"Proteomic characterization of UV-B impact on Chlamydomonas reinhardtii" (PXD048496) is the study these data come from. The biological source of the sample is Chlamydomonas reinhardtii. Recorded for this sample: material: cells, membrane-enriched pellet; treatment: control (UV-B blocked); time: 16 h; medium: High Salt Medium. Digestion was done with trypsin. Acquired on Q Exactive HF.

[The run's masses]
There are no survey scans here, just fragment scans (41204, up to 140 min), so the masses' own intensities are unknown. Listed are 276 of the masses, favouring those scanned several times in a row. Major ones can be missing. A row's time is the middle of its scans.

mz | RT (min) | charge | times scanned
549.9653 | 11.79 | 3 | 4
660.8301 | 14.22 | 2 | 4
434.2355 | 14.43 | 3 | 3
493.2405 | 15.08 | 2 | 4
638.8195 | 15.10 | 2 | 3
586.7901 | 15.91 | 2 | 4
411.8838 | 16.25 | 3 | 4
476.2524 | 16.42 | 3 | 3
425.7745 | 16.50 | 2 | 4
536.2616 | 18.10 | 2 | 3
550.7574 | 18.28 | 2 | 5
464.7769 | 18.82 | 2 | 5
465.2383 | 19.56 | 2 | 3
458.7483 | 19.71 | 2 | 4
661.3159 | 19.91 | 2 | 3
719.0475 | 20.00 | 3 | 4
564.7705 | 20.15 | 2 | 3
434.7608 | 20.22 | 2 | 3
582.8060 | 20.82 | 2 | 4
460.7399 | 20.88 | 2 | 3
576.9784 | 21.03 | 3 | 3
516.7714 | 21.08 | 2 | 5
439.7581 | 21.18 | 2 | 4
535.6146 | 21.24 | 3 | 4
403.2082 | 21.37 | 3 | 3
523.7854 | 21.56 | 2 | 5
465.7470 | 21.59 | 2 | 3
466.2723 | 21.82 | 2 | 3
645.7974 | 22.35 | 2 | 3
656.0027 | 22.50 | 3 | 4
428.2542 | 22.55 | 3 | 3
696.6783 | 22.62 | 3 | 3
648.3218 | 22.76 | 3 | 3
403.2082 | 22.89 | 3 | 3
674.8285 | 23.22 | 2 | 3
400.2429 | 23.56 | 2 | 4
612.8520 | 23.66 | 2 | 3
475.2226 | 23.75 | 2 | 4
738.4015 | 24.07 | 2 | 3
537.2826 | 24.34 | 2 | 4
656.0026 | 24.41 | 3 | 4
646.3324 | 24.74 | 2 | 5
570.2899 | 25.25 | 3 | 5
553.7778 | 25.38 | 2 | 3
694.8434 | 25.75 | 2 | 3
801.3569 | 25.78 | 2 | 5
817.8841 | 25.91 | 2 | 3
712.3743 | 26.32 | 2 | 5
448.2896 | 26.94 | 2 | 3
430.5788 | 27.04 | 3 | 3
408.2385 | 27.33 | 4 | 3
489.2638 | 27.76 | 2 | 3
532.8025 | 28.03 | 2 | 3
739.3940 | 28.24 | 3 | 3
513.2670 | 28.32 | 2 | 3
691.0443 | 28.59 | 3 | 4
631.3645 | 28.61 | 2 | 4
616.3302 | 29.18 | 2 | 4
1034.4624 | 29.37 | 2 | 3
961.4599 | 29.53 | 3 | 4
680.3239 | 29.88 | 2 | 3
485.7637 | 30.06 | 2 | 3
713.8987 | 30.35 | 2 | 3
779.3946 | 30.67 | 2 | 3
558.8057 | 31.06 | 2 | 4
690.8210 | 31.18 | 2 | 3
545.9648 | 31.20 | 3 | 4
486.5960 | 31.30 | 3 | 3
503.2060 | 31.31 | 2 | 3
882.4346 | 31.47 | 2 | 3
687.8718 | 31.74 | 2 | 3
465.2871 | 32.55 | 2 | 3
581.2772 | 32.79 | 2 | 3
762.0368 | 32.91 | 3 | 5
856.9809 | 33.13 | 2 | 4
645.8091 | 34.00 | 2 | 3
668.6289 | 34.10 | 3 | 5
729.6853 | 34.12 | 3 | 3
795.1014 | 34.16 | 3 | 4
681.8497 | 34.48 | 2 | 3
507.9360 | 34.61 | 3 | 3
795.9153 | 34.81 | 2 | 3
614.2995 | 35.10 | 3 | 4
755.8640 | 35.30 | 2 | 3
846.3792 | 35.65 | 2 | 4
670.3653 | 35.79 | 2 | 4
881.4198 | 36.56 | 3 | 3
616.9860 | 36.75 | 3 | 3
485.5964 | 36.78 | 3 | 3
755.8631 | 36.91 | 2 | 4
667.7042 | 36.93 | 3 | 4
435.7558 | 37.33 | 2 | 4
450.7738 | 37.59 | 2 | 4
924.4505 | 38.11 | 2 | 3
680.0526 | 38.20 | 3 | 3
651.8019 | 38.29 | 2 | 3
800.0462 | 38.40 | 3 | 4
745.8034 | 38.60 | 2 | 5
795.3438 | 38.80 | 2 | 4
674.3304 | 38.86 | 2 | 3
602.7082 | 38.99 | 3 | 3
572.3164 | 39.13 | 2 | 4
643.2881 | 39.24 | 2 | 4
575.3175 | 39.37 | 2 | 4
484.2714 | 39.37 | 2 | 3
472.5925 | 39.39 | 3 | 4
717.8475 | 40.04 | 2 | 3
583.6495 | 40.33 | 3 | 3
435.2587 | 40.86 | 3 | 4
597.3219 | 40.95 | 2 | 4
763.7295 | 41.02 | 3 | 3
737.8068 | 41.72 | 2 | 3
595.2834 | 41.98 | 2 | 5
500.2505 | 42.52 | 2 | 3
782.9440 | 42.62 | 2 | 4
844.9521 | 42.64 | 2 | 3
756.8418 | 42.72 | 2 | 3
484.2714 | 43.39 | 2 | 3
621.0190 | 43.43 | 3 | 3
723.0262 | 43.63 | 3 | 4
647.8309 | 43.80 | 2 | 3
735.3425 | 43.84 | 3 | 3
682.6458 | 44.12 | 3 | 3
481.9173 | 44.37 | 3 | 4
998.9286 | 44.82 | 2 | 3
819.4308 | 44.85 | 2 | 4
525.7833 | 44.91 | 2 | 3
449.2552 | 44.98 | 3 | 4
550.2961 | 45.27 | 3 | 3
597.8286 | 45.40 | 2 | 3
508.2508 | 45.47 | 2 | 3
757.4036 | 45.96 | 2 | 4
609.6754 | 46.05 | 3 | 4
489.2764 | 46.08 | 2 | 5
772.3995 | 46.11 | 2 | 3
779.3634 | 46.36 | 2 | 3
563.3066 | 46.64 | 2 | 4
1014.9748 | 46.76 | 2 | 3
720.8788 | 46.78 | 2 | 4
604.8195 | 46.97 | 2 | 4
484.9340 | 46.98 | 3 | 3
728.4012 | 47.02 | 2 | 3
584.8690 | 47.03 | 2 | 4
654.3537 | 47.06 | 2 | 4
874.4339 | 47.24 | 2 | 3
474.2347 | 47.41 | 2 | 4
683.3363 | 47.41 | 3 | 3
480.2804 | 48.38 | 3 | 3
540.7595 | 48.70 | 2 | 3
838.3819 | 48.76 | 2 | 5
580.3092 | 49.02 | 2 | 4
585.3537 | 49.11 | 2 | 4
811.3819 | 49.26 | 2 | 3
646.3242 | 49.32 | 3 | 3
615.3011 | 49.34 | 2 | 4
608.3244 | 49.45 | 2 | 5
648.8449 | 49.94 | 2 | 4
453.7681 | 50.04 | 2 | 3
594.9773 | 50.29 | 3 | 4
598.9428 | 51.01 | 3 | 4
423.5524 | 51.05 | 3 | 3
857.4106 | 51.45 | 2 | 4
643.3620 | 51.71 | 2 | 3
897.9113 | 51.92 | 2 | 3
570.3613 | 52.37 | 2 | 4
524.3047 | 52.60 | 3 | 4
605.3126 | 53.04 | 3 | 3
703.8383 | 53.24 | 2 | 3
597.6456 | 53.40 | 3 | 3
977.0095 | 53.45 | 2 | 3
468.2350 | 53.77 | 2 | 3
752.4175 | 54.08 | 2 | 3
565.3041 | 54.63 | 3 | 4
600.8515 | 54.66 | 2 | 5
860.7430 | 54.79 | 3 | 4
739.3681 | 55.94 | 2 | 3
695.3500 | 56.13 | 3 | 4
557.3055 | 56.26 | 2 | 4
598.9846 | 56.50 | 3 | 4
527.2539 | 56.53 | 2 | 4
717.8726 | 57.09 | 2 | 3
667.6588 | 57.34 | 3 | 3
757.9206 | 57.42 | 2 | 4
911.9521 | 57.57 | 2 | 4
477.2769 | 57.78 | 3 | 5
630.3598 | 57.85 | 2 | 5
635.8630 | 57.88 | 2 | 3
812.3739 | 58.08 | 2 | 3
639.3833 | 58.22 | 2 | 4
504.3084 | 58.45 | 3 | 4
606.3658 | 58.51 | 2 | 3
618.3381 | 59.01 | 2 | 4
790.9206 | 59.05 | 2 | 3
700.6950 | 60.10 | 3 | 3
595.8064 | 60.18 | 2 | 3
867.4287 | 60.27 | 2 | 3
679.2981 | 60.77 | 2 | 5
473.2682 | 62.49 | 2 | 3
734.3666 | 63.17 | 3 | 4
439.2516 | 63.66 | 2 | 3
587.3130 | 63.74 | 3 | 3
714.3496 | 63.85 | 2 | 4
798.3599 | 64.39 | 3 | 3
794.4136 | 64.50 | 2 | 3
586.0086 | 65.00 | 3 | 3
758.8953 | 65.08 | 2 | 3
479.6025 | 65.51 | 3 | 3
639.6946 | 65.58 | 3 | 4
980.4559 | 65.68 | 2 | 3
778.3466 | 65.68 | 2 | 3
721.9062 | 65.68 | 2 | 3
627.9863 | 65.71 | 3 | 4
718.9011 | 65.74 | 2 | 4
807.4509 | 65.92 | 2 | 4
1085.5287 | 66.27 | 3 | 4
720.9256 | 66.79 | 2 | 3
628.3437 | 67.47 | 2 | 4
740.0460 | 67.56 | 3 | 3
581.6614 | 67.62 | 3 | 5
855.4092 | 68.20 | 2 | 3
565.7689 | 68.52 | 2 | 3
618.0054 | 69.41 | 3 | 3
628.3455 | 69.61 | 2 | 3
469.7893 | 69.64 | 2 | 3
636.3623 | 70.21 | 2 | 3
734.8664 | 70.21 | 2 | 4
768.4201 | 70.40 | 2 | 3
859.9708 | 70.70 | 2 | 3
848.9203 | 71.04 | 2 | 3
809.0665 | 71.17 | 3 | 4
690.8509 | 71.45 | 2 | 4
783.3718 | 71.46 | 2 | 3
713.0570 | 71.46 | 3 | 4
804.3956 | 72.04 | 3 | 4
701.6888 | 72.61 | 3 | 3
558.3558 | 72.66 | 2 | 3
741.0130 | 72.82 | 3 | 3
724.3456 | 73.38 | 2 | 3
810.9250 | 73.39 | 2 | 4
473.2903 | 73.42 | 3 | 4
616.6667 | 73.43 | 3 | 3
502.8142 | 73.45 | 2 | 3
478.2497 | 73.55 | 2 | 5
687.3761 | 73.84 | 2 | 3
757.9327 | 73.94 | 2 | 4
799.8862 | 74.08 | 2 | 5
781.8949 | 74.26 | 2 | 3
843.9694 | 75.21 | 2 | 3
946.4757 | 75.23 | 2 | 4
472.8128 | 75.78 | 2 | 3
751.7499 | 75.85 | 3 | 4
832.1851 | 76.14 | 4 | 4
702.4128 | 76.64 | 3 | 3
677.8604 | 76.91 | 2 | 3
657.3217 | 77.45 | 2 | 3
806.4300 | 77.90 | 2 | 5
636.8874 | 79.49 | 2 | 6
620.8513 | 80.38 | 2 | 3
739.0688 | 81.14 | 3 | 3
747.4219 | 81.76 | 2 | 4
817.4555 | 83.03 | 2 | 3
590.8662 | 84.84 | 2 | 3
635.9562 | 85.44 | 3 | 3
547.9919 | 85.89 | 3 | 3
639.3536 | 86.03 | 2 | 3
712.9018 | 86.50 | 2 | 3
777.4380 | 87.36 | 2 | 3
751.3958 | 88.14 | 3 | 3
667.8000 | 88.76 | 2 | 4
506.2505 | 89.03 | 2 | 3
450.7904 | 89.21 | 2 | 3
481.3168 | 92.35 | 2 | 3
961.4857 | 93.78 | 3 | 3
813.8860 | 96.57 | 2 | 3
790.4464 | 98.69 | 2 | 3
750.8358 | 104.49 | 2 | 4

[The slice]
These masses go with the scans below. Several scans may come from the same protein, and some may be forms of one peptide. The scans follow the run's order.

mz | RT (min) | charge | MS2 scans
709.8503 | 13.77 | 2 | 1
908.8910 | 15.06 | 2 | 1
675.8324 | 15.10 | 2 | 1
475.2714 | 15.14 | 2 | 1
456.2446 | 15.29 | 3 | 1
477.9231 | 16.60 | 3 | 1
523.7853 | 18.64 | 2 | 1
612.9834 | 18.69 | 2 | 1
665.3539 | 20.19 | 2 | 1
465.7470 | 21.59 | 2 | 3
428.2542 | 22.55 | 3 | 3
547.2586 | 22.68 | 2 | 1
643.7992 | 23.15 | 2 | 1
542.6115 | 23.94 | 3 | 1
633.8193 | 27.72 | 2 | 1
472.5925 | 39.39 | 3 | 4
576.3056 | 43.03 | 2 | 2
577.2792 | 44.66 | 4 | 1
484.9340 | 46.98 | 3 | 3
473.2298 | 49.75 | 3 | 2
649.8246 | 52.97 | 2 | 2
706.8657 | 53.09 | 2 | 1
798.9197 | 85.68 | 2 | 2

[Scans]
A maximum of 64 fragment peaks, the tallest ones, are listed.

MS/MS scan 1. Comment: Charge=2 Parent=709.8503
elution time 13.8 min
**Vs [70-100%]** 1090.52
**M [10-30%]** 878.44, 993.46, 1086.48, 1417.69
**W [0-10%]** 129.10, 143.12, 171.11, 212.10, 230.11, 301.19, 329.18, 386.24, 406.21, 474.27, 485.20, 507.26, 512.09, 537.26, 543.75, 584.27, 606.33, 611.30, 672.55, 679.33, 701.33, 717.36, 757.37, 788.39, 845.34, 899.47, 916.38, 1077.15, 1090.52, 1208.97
Rank 1: ASAVPDGSQVTC[+57.0215]VK
Est. probability: 99%
From: Uncharacterized protein (CHLRE_14g626500v5, A0A2K3CYC1)
Peak labels: 129.10 = y1-H2O | 212.10 = b3-H2O | 230.11 = b3 | 301.19 = a4 | 329.18 = b4 | 406.21 = y3 | 485.20 = internal-PDGSQ | 507.26 = y4 | 606.33 = y5 | 701.33 = parent-NH3++ | 717.36 = y6-NH3 | 878.44 = y8 | 993.46 = y9 | 1090.52 = y10

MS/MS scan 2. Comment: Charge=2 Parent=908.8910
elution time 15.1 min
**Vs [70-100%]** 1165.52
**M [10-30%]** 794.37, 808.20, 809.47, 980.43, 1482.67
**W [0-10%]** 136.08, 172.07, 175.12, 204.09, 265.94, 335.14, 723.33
Rank 1: GNYSTEGQADASSSWTR
Est. probability: 90%
From: HTH La-type RNA-binding domain-containing protein (CHLRE_10g441200v5, A0A2K3DAI3)
Peak labels: 136.08 = imm Y | 172.07 = b2 | 175.12 = y1 | 335.14 = b3 | 723.33 = y6 | 794.37 = y7 | 980.43 = y9 | 1165.52 = y11 | 1482.67 = y14

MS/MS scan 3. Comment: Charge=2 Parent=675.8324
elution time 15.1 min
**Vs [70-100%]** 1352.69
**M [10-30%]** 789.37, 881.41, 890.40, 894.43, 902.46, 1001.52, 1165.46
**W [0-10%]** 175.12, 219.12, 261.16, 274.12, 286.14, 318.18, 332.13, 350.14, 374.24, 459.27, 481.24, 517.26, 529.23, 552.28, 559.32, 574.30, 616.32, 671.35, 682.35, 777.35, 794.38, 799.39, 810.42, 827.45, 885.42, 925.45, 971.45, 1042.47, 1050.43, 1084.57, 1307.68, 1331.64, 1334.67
Rank 1: TTM[+15.9949]VLDDGQLNK
Est. probability: 99%
From: 50S ribosomal protein L31 (CHLRE_08g365400v5, A8J3Z3)
Peak labels: 261.16 = y2 | 286.14 = b3-CH4SO | 332.13 = b3-H2O | 350.14 = b3 | 374.24 = y3 | 559.32 = y5 | 789.37 = y7 | 885.42 = y8-NH3 | 902.46 = y8 | 1001.52 = y9

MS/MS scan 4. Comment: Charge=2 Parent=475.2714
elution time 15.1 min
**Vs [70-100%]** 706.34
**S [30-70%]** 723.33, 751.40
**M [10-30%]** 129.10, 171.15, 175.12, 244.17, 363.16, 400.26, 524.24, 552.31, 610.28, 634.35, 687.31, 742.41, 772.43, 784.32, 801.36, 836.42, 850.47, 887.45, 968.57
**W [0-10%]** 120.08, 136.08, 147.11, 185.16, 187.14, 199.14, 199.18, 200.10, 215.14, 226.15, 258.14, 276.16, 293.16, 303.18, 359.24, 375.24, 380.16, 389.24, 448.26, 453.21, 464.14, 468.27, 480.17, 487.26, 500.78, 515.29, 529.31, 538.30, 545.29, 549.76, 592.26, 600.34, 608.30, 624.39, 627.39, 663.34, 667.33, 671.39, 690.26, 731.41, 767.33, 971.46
Rank 1: VVAQYLEK
Est. probability: 99%
From: Lumazine-binding domain-containing protein (CHLRE_06g296600v5, A8IPC9)
Peak labels: 129.10 = y1-H2O | 136.08 = imm Y | 147.11 = y1 | 171.15 = a2 | 199.14 = b2 | 258.14 = y2-H2O | 276.16 = y2 | 389.24 = y3 | 552.31 = y4 | 751.40 = y6 | 850.47 = y7
Likely co-fragmented peptide: FNYAYDR/2 at m/z 474.71, with 175.12 = y1 | 453.21 = y3 | 524.24 = y4 | 687.31 = y5 | 801.36 = y6

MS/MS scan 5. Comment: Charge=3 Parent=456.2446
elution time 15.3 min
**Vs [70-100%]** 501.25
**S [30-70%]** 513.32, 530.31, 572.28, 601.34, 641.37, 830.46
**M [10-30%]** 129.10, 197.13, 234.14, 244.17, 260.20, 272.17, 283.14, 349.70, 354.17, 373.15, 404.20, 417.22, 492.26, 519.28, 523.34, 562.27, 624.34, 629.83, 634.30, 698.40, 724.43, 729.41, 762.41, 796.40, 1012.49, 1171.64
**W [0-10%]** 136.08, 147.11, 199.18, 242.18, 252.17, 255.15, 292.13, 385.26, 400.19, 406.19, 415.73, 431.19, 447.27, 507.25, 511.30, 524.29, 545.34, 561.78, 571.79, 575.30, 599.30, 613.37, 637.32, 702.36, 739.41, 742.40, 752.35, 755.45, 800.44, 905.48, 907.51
Rank 1: LLQSYKDLGDSK
Est. probability: 90%
From: ATP syntase-associated protein ASA1 (Asa1, Q85KI7)
Peak labels: 129.10 = y1-H2O | 136.08 = imm Y | 147.11 = y1 | 199.18 = a2 | 234.14 = y2 | 406.19 = y4 | 519.28 = y5 | 561.78 = y10-H2O++ | 562.27 = y10-NH3++ | 634.30 = y6 | 762.41 = y7 | 1012.49 = y9

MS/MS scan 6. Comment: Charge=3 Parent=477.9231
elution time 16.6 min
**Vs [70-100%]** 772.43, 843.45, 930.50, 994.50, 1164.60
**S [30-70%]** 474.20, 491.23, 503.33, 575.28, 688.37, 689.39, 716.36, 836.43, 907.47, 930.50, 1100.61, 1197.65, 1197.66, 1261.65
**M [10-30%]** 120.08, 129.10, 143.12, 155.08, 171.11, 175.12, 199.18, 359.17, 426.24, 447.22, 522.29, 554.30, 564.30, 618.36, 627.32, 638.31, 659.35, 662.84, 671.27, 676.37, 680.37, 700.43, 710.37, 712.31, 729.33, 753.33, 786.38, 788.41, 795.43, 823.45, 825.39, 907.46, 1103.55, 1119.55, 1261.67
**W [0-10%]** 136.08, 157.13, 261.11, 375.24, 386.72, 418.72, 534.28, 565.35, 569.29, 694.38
Rank 1: AVPGLSAM[+15.9949]ADKLSR
Est. probability: 90%
From: Uncharacterized protein (CHLRE_09g415550v5, A8J4Z4)
Peak labels: 143.12 = a2 | 171.11 = b2 | 175.12 = y1 | 375.24 = y3 | 386.72 = y7-CH4SO++ | 418.72 = y7++ | 426.24 = internal-PGLSA | 503.33 = y4 | 522.29 = y10-CH4SO++ | 554.30 = y10++ | 618.36 = y5 | 689.39 = y6 | 772.43 = y7-CH4SO | 836.43 = y7 | 907.47 = y8 | 930.50 = y9-CH4SO | 994.50 = y9 | 1100.61 = y11-CH4SO | 1164.60 = y11 | 1197.66 = y12-CH4SO | 1261.65 = y12

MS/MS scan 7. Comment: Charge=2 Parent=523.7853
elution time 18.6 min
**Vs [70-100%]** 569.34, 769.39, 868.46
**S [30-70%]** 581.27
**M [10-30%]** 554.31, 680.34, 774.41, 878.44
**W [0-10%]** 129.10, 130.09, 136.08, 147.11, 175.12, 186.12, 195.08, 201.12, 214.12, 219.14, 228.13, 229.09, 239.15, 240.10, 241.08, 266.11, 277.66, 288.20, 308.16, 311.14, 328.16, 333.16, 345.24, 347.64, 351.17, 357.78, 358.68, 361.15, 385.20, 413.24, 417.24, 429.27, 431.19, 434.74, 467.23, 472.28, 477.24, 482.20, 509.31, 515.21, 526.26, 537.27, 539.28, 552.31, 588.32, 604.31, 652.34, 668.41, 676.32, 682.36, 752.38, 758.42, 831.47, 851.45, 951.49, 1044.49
Rank 1: AGSYVPPSLR
Est. probability: 99%
From: Eukaryotic translation initiation factor 3 subunit G (CHLRE_06g269450v5, A0A2K3DN75)
Peak labels: 136.08 = imm Y | 175.12 = y1 | 288.20 = y2 | 361.15 = b4-H2O | 472.28 = y4 | 552.31 = y5-NH3 | 569.34 = y5 | 668.41 = y6 | 831.47 = y7

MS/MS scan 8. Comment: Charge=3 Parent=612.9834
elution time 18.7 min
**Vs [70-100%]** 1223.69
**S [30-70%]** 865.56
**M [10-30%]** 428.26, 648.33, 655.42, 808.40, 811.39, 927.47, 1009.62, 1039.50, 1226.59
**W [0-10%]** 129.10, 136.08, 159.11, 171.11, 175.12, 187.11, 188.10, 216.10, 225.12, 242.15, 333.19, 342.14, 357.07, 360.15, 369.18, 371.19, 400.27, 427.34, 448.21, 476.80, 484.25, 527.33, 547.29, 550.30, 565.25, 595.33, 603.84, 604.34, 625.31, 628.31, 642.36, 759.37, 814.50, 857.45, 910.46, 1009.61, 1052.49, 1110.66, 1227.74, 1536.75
Rank 1: VALQEEKEVYTVDSAR
Est. probability: 99%
From: thermospermine synthase (SPS1m, D5LAY0)
Peak labels: 136.08 = imm Y | 171.11 = b2 | 175.12 = y1 | 216.10 = y4-NH3++ | 333.19 = y3 | 371.19 = internal-LQE | 448.21 = y4 | 547.29 = y5 | 648.33 = y6 | 811.39 = y7 | 910.46 = y8 | 927.47 = b8 | 1039.50 = y9 | 1536.75 = y13-NH3

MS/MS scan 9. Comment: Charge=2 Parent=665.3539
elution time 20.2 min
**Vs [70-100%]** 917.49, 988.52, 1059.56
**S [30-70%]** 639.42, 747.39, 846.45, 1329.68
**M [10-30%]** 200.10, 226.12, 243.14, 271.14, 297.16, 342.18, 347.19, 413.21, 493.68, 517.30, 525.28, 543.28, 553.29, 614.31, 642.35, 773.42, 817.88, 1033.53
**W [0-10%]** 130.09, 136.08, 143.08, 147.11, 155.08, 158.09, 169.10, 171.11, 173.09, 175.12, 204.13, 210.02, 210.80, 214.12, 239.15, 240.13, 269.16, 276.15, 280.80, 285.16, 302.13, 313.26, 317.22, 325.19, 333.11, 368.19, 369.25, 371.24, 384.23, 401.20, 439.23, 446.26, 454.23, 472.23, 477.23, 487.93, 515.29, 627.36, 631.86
Rank 1: AGAAAAAVTEAVAEK
Est. probability: 99%
From: NusG-like N-terminal domain-containing protein (CHLRE_06g284550v5, A0A2K3DPV0)
Peak labels: 130.09 = y1-NH3 | 143.08 = internal-AA | 147.11 = y1 | 171.11 = internal-AV | 200.10 = b3 | 214.12 = internal-AAA | 243.14 = a4 | 271.14 = b4 | 276.15 = y2 | 285.16 = internal-AAAA | 302.13 = internal-TEA | 342.18 = b5 | 347.19 = y3 | 401.20 = internal-AVTE | 413.21 = b6 | 446.26 = y4 | 517.30 = y5 | 747.39 = y7 | 846.45 = y8 | 917.49 = y9 | 988.52 = y10 | 1059.56 = y11

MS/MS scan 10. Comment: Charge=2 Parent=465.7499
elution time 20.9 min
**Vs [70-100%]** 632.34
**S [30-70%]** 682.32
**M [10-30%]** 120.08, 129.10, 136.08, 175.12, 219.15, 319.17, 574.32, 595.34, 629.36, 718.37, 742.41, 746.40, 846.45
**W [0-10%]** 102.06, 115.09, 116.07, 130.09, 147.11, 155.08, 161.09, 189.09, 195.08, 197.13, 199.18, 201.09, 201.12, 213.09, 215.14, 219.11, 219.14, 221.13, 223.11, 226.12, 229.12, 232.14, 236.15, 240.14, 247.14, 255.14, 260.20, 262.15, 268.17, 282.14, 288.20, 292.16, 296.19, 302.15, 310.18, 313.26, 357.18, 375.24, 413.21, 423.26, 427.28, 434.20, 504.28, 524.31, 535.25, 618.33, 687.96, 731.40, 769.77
Rank 1: STFATIYK
Est. probability: 99%
From: Uncharacterized protein (CHLRE_01g017050v5, A0A2K3E5T9)
Peak labels: 120.08 = imm F | 129.10 = y1-H2O | 130.09 = y1-NH3 | 136.08 = imm Y | 147.11 = y1 | 161.09 = a2 | 189.09 = b2 | 292.16 = y2-H2O | 310.18 = y2 | 423.26 = y3 | 524.31 = y4 | 595.34 = y5 | 742.41 = y6

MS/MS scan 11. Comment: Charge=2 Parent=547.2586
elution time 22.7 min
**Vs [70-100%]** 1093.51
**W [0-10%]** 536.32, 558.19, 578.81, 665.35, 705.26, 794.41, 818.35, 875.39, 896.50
Rank 1: unknown

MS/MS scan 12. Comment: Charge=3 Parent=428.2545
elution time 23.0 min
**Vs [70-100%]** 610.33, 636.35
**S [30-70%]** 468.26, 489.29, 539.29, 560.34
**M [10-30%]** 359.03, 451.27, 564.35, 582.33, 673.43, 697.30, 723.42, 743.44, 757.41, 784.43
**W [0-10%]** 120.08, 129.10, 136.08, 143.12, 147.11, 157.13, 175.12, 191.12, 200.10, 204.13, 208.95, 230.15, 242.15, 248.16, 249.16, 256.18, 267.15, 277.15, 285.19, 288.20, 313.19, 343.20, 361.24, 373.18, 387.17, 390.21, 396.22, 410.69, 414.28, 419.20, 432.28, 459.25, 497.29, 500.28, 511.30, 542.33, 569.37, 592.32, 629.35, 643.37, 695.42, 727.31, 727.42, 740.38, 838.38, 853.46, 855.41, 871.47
Rank 1: RVPDAALAGALTK
Est. probability: 99%
From: Uncharacterized protein (CHLRE_09g415550v5, A8J4Z4)
Peak labels: 120.08 = b2-NH3++ | 129.10 = y1-H2O | 147.11 = y1 | 200.10 = internal-AGA | 230.15 = y2-H2O | 242.15 = internal-LAG | 248.16 = y2 | 256.18 = b2 | 313.19 = internal-ALAG | 343.20 = y11+++ | 361.24 = y3 | 432.28 = y4 | 468.26 = b4 | 539.29 = b5 | 542.33 = y6-H2O | 560.34 = y6 | 582.33 = a6 | 592.32 = b6-H2O | 610.33 = b6 | 673.43 = y7 | 695.42 = a7 | 723.42 = b7

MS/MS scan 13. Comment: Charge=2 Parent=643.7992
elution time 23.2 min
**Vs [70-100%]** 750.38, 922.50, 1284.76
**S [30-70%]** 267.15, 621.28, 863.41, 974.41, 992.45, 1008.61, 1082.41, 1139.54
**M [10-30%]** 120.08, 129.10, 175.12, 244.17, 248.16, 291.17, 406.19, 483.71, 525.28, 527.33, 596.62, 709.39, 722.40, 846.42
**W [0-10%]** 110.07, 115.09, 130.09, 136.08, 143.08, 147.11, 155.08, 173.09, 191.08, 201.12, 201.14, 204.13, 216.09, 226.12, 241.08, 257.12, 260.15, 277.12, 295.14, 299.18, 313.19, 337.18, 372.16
Rank 1: FFEEISQDSGK
Est. probability: 99%
From: Eukaryotic release factor 1 (CHLRE_13g587050v5, Q8VZZ5)
Peak labels: 120.08 = imm F | 129.10 = y1-H2O | 130.09 = y1-NH3 | 147.11 = y1 | 204.13 = y2 | 267.15 = a2 | 291.17 = y3 | 295.14 = b2 | 406.19 = y4 | 621.28 = y6 | 863.41 = y8 | 992.45 = y9

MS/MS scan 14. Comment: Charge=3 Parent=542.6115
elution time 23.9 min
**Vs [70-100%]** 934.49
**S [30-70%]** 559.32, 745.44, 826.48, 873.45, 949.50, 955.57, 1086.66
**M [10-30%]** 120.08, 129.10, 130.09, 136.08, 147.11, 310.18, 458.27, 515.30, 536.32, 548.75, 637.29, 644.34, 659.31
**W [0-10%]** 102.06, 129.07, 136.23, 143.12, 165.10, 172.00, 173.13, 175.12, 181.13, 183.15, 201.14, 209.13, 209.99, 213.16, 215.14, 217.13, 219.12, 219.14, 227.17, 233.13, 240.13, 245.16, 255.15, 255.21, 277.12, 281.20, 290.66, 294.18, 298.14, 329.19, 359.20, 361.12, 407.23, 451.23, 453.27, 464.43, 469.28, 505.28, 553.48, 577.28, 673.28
Rank 1: TTM[+15.9949]VLDDGQLNKFK
Est. probability: 90%
From: 50S ribosomal protein L31 (CHLRE_08g365400v5, A8J3Z3)
Peak labels: 120.08 = imm F | 129.10 = y1-H2O | 130.09 = y1-NH3 | 147.11 = y1 | 294.18 = y2 | 536.32 = y4 | 659.31 = b6-H2O | 949.50 = y8

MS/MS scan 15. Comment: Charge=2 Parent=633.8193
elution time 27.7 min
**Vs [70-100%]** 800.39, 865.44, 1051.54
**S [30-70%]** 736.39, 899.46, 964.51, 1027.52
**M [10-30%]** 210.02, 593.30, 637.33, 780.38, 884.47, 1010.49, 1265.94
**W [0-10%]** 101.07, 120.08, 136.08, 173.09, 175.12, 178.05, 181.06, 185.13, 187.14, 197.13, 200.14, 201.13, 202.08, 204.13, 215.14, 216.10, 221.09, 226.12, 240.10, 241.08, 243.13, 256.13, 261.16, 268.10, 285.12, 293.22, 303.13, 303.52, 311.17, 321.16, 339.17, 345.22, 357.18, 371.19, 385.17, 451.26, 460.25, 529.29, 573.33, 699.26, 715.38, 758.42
Rank 1: TNSVEYLDAVR
Est. probability: 99%
From: Uncharacterized protein (CHLRE_01g017050v5, A0A2K3E5T9)
Peak labels: 136.08 = imm Y | 175.12 = y1 | 202.08 = internal-NS | 216.10 = b2 | 285.12 = b3-H2O | 303.13 = b3 | 345.22 = y3 | 385.17 = b4-NH3 | 460.25 = y4 | 573.33 = y5 | 736.39 = y6 | 865.44 = y7 | 964.51 = y8 | 1051.54 = y9

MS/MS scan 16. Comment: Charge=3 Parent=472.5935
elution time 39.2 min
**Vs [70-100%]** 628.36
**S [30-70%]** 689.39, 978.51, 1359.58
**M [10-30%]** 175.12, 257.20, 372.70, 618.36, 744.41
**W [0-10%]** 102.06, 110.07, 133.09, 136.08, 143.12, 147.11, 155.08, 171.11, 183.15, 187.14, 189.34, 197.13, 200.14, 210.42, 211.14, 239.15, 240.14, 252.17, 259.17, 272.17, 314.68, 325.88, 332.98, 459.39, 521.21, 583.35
Against scan 6, the neutral mass is about 15.99 Da lighter. Shared peaks include scan 6's b2, y1 and y5. Shifted by that mass: that scan's y9 to 978.51.
Rank 1: AVPGLSAMADKLSR
Est. probability: 90%
From: Uncharacterized protein (CHLRE_09g415550v5, A8J4Z4)
Peak labels: 143.12 = a2 | 171.11 = b2 | 175.12 = y1 | 252.17 = y4++ | 618.36 = y5 | 978.51 = y9

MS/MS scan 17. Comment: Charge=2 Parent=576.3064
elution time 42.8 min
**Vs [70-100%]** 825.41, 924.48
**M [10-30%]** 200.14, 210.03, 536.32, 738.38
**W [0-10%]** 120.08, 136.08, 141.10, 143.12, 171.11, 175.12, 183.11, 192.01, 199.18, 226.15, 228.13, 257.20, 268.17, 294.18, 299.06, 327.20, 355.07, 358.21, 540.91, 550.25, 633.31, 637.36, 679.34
Rank 1: NLVSSDLFTR
Est. probability: 99%
From: RNA helicase (CHLRE_04g223850v5, A8IT25)
Peak labels: 120.08 = imm F | 175.12 = y1 | 200.14 = a2 | 228.13 = b2 | 327.20 = b3 | 536.32 = y4 | 738.38 = y6 | 825.41 = y7 | 924.48 = y8

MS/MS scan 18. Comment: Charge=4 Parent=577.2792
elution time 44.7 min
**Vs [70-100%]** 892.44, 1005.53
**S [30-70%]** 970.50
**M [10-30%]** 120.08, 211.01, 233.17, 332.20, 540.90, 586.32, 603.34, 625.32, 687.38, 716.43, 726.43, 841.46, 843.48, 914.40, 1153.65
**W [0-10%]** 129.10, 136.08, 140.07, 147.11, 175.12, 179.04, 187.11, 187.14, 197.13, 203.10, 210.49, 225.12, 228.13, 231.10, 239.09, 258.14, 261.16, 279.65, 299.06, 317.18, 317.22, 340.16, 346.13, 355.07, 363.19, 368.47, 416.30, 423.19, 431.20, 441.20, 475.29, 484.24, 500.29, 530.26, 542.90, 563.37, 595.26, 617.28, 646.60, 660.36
Rank 1: TEDVTNTKGNEFEDYFLKR
Est. probability: 99%
From: RNA helicase (CHLRE_04g223850v5, A8IT25)
Peak labels: 120.08 = imm F | 136.08 = imm Y | 175.12 = y1 | 203.10 = a2 | 231.10 = b2 | 346.13 = b3 | 416.30 = y3 | 563.37 = y4 | 595.26 = b11++ | 726.43 = y5 | 841.46 = y6 | 970.50 = y7

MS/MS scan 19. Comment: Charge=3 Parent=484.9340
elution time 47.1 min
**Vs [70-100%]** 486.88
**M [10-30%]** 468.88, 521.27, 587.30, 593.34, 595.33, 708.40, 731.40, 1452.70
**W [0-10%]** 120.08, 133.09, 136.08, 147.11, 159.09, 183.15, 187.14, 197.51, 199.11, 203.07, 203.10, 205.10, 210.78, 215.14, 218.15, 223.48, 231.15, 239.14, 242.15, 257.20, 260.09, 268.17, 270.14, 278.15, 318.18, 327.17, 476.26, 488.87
Rank 1: unassigned

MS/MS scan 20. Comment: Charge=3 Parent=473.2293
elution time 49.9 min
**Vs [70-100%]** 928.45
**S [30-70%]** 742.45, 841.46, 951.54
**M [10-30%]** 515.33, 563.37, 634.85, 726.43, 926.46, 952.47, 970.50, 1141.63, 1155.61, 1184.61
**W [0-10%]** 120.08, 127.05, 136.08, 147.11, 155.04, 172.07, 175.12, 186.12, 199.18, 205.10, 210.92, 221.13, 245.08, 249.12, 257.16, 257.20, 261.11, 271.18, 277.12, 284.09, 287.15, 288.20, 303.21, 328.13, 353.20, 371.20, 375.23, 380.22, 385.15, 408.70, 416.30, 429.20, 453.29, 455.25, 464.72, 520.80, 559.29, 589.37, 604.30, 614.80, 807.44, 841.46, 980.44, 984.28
Against scan 18, the neutral mass is about 888.42 Da lighter. Shared peaks include that scan's y1, y3, y4, y5, y6 and y7.
Rank 1: GNEFEDYFLKR
Est. probability: 99%
From: RNA helicase (CHLRE_04g223850v5, A8IT25)
Peak labels: 120.08 = imm F | 136.08 = imm Y | 155.04 = b2-NH3 | 172.07 = b2 | 175.12 = y1 | 284.09 = b3-NH3 | 303.21 = y2 | 416.30 = y3 | 559.29 = y8++ | 563.37 = y4 | 614.80 = y9-H2O++ | 726.43 = y5 | 841.46 = y6 | 970.50 = y7
Likely co-fragmented peptide: AGKPVERPFSDILTSIR/4 at m/z 472.27, with 257.16 = b3 | 288.20 = y2 | 375.23 = y3 | 453.29 = b5 | 589.37 = y5 | 1184.61 = b11

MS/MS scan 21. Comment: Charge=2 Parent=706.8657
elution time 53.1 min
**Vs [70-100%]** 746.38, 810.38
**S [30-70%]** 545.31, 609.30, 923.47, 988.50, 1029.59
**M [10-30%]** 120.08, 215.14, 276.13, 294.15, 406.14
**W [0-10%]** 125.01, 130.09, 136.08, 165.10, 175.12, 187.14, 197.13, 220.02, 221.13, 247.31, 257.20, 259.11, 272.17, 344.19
Rank 1: LTFQLSNPAFM[+15.9949]K
Est. probability: 90%
From: Lumazine-binding domain-containing protein (CHLRE_06g296600v5, A8IPC9)
Peak labels: 120.08 = imm F | 130.09 = y1-NH3 | 187.14 = a2 | 197.13 = b2-H2O | 215.14 = b2 | 276.13 = y2-H2O | 294.15 = y2 | 344.19 = b3-H2O | 545.31 = y5-CH4SO | 609.30 = y5 | 746.38 = y7-CH4SO | 810.38 = y7 | 923.47 = y8

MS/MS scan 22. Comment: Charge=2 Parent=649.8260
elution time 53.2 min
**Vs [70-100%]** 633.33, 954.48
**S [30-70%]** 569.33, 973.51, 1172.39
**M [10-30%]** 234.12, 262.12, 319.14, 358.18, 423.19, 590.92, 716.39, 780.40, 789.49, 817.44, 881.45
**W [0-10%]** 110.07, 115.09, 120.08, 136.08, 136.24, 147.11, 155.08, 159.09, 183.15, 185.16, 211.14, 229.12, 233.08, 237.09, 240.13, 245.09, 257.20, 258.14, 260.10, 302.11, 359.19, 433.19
Rank 1: NFGVTFPIM[+15.9949]EK
Est. probability: 99%
From: Glutathione peroxidase-like peroxiredoxin GPX5 (GPX5, O22448)
Peak labels: 120.08 = imm F | 147.11 = y1 | 183.15 = internal-PI-CO | 211.14 = internal-PI | 234.12 = a2 | 245.09 = b2-NH3 | 258.14 = y2-H2O | 262.12 = b2 | 302.11 = b3-NH3 | 319.14 = b3 | 358.18 = internal-PIM[+15.9949] | 359.19 = y3-CH4SO | 423.19 = y3 | 569.33 = y5-CH4SO | 633.33 = y5 | 780.40 = y6 | 881.45 = y7

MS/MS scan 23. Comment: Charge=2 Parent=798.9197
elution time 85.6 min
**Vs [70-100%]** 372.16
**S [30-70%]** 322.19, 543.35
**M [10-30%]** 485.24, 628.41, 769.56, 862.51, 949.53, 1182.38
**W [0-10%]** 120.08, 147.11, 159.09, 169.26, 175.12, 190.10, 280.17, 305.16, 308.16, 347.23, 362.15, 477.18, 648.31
Rank 1: [-17.0265]-QIM[+15.9949]LYSATFPVTVK
Est. probability: 99%
From: RNA helicase (CHLRE_04g223850v5, A8IT25)
Peak labels: 120.08 = imm F | 147.11 = y1 | 347.23 = y3 | 372.16 = b3 | 485.24 = b4 | 543.35 = y5 | 648.31 = b5 | 862.51 = y8 | 949.53 = y9

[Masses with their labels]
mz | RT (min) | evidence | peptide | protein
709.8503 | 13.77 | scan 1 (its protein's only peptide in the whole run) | ASAVPDGSQVTC[+57.0215]VK | Uncharacterized protein (A0A2K3CYC1) (rests on one peptide)
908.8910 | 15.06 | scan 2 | GNYSTEGQADASSSWTR | HTH La-type RNA-binding domain-containing protein (A0A2K3DAI3)
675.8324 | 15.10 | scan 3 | TTM[+15.9949]VLDDGQLNK | 50S ribosomal protein L31 (A8J3Z3)
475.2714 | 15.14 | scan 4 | VVAQYLEK | Lumazine-binding domain-containing protein (A8IPC9)
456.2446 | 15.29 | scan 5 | LLQSYKDLGDSK | Asa1
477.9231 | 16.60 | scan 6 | AVPGLSAM[+15.9949]ADKLSR | Uncharacterized protein (A8J4Z4)
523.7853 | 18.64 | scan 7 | AGSYVPPSLR | Eukaryotic translation initiation factor 3 subunit G (A0A2K3DN75)
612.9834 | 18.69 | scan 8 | VALQEEKEVYTVDSAR | SPS1m
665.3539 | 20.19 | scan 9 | AGAAAAAVTEAVAEK | NusG-like N-terminal domain-containing protein (A0A2K3DPV0)
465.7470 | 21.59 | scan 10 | STFATIYK | Uncharacterized protein (A0A2K3E5T9)
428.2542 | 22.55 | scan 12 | RVPDAALAGALTK | Uncharacterized protein (A8J4Z4)
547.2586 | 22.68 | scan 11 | not assigned | -
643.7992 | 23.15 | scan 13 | FFEEISQDSGK | Eukaryotic release factor 1 (Q8VZZ5)
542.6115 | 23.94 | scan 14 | TTM[+15.9949]VLDDGQLNKFK | 50S ribosomal protein L31 (A8J3Z3)
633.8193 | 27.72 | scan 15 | TNSVEYLDAVR | Uncharacterized protein (A0A2K3E5T9)
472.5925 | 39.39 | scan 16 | AVPGLSAMADKLSR | Uncharacterized protein (A8J4Z4)
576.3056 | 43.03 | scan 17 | NLVSSDLFTR | RNA helicase (A8IT25)
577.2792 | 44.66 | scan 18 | TEDVTNTKGNEFEDYFLKR | RNA helicase (A8IT25)
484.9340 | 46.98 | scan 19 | not assigned | -
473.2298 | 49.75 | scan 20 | GNEFEDYFLKR | RNA helicase (A8IT25)
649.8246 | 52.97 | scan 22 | NFGVTFPIM[+15.9949]EK | GPX5
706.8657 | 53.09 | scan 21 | LTFQLSNPAFM[+15.9949]K | Lumazine-binding domain-containing protein (A8IPC9)
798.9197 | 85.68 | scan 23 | [-17.0265]-QIM[+15.9949]LYSATFPVTVK | RNA helicase (A8IT25)

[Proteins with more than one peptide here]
- Scans 3 and 14: 2 peptides of 50S ribosomal protein L31 (CHLRE_08g365400v5, A8J3Z3). These scans cover residues 83-96 of its 136 residues.
- Scans 4 and 21: 2 peptides of Lumazine-binding domain-containing protein (CHLRE_06g296600v5, A8IPC9). These scans cover residues 121-132 and 198-205 of its 215 residues.
- Scans 6, 12 and 16: 2 peptides of Uncharacterized protein (CHLRE_09g415550v5, A8J4Z4). These scans cover residues 223-235 and 479-492 of its 494 residues.
- Scans 10 and 15: 2 peptides of Uncharacterized protein (CHLRE_01g017050v5, A0A2K3E5T9). These scans cover residues 245-252 and 282-292 of its 297 residues.
- Scans 17, 18, 20 and 23: 4 peptides of RNA helicase (CHLRE_04g223850v5, A8IT25). These scans cover residues 22-40, 206-219 and 321-330 of its 405 residues.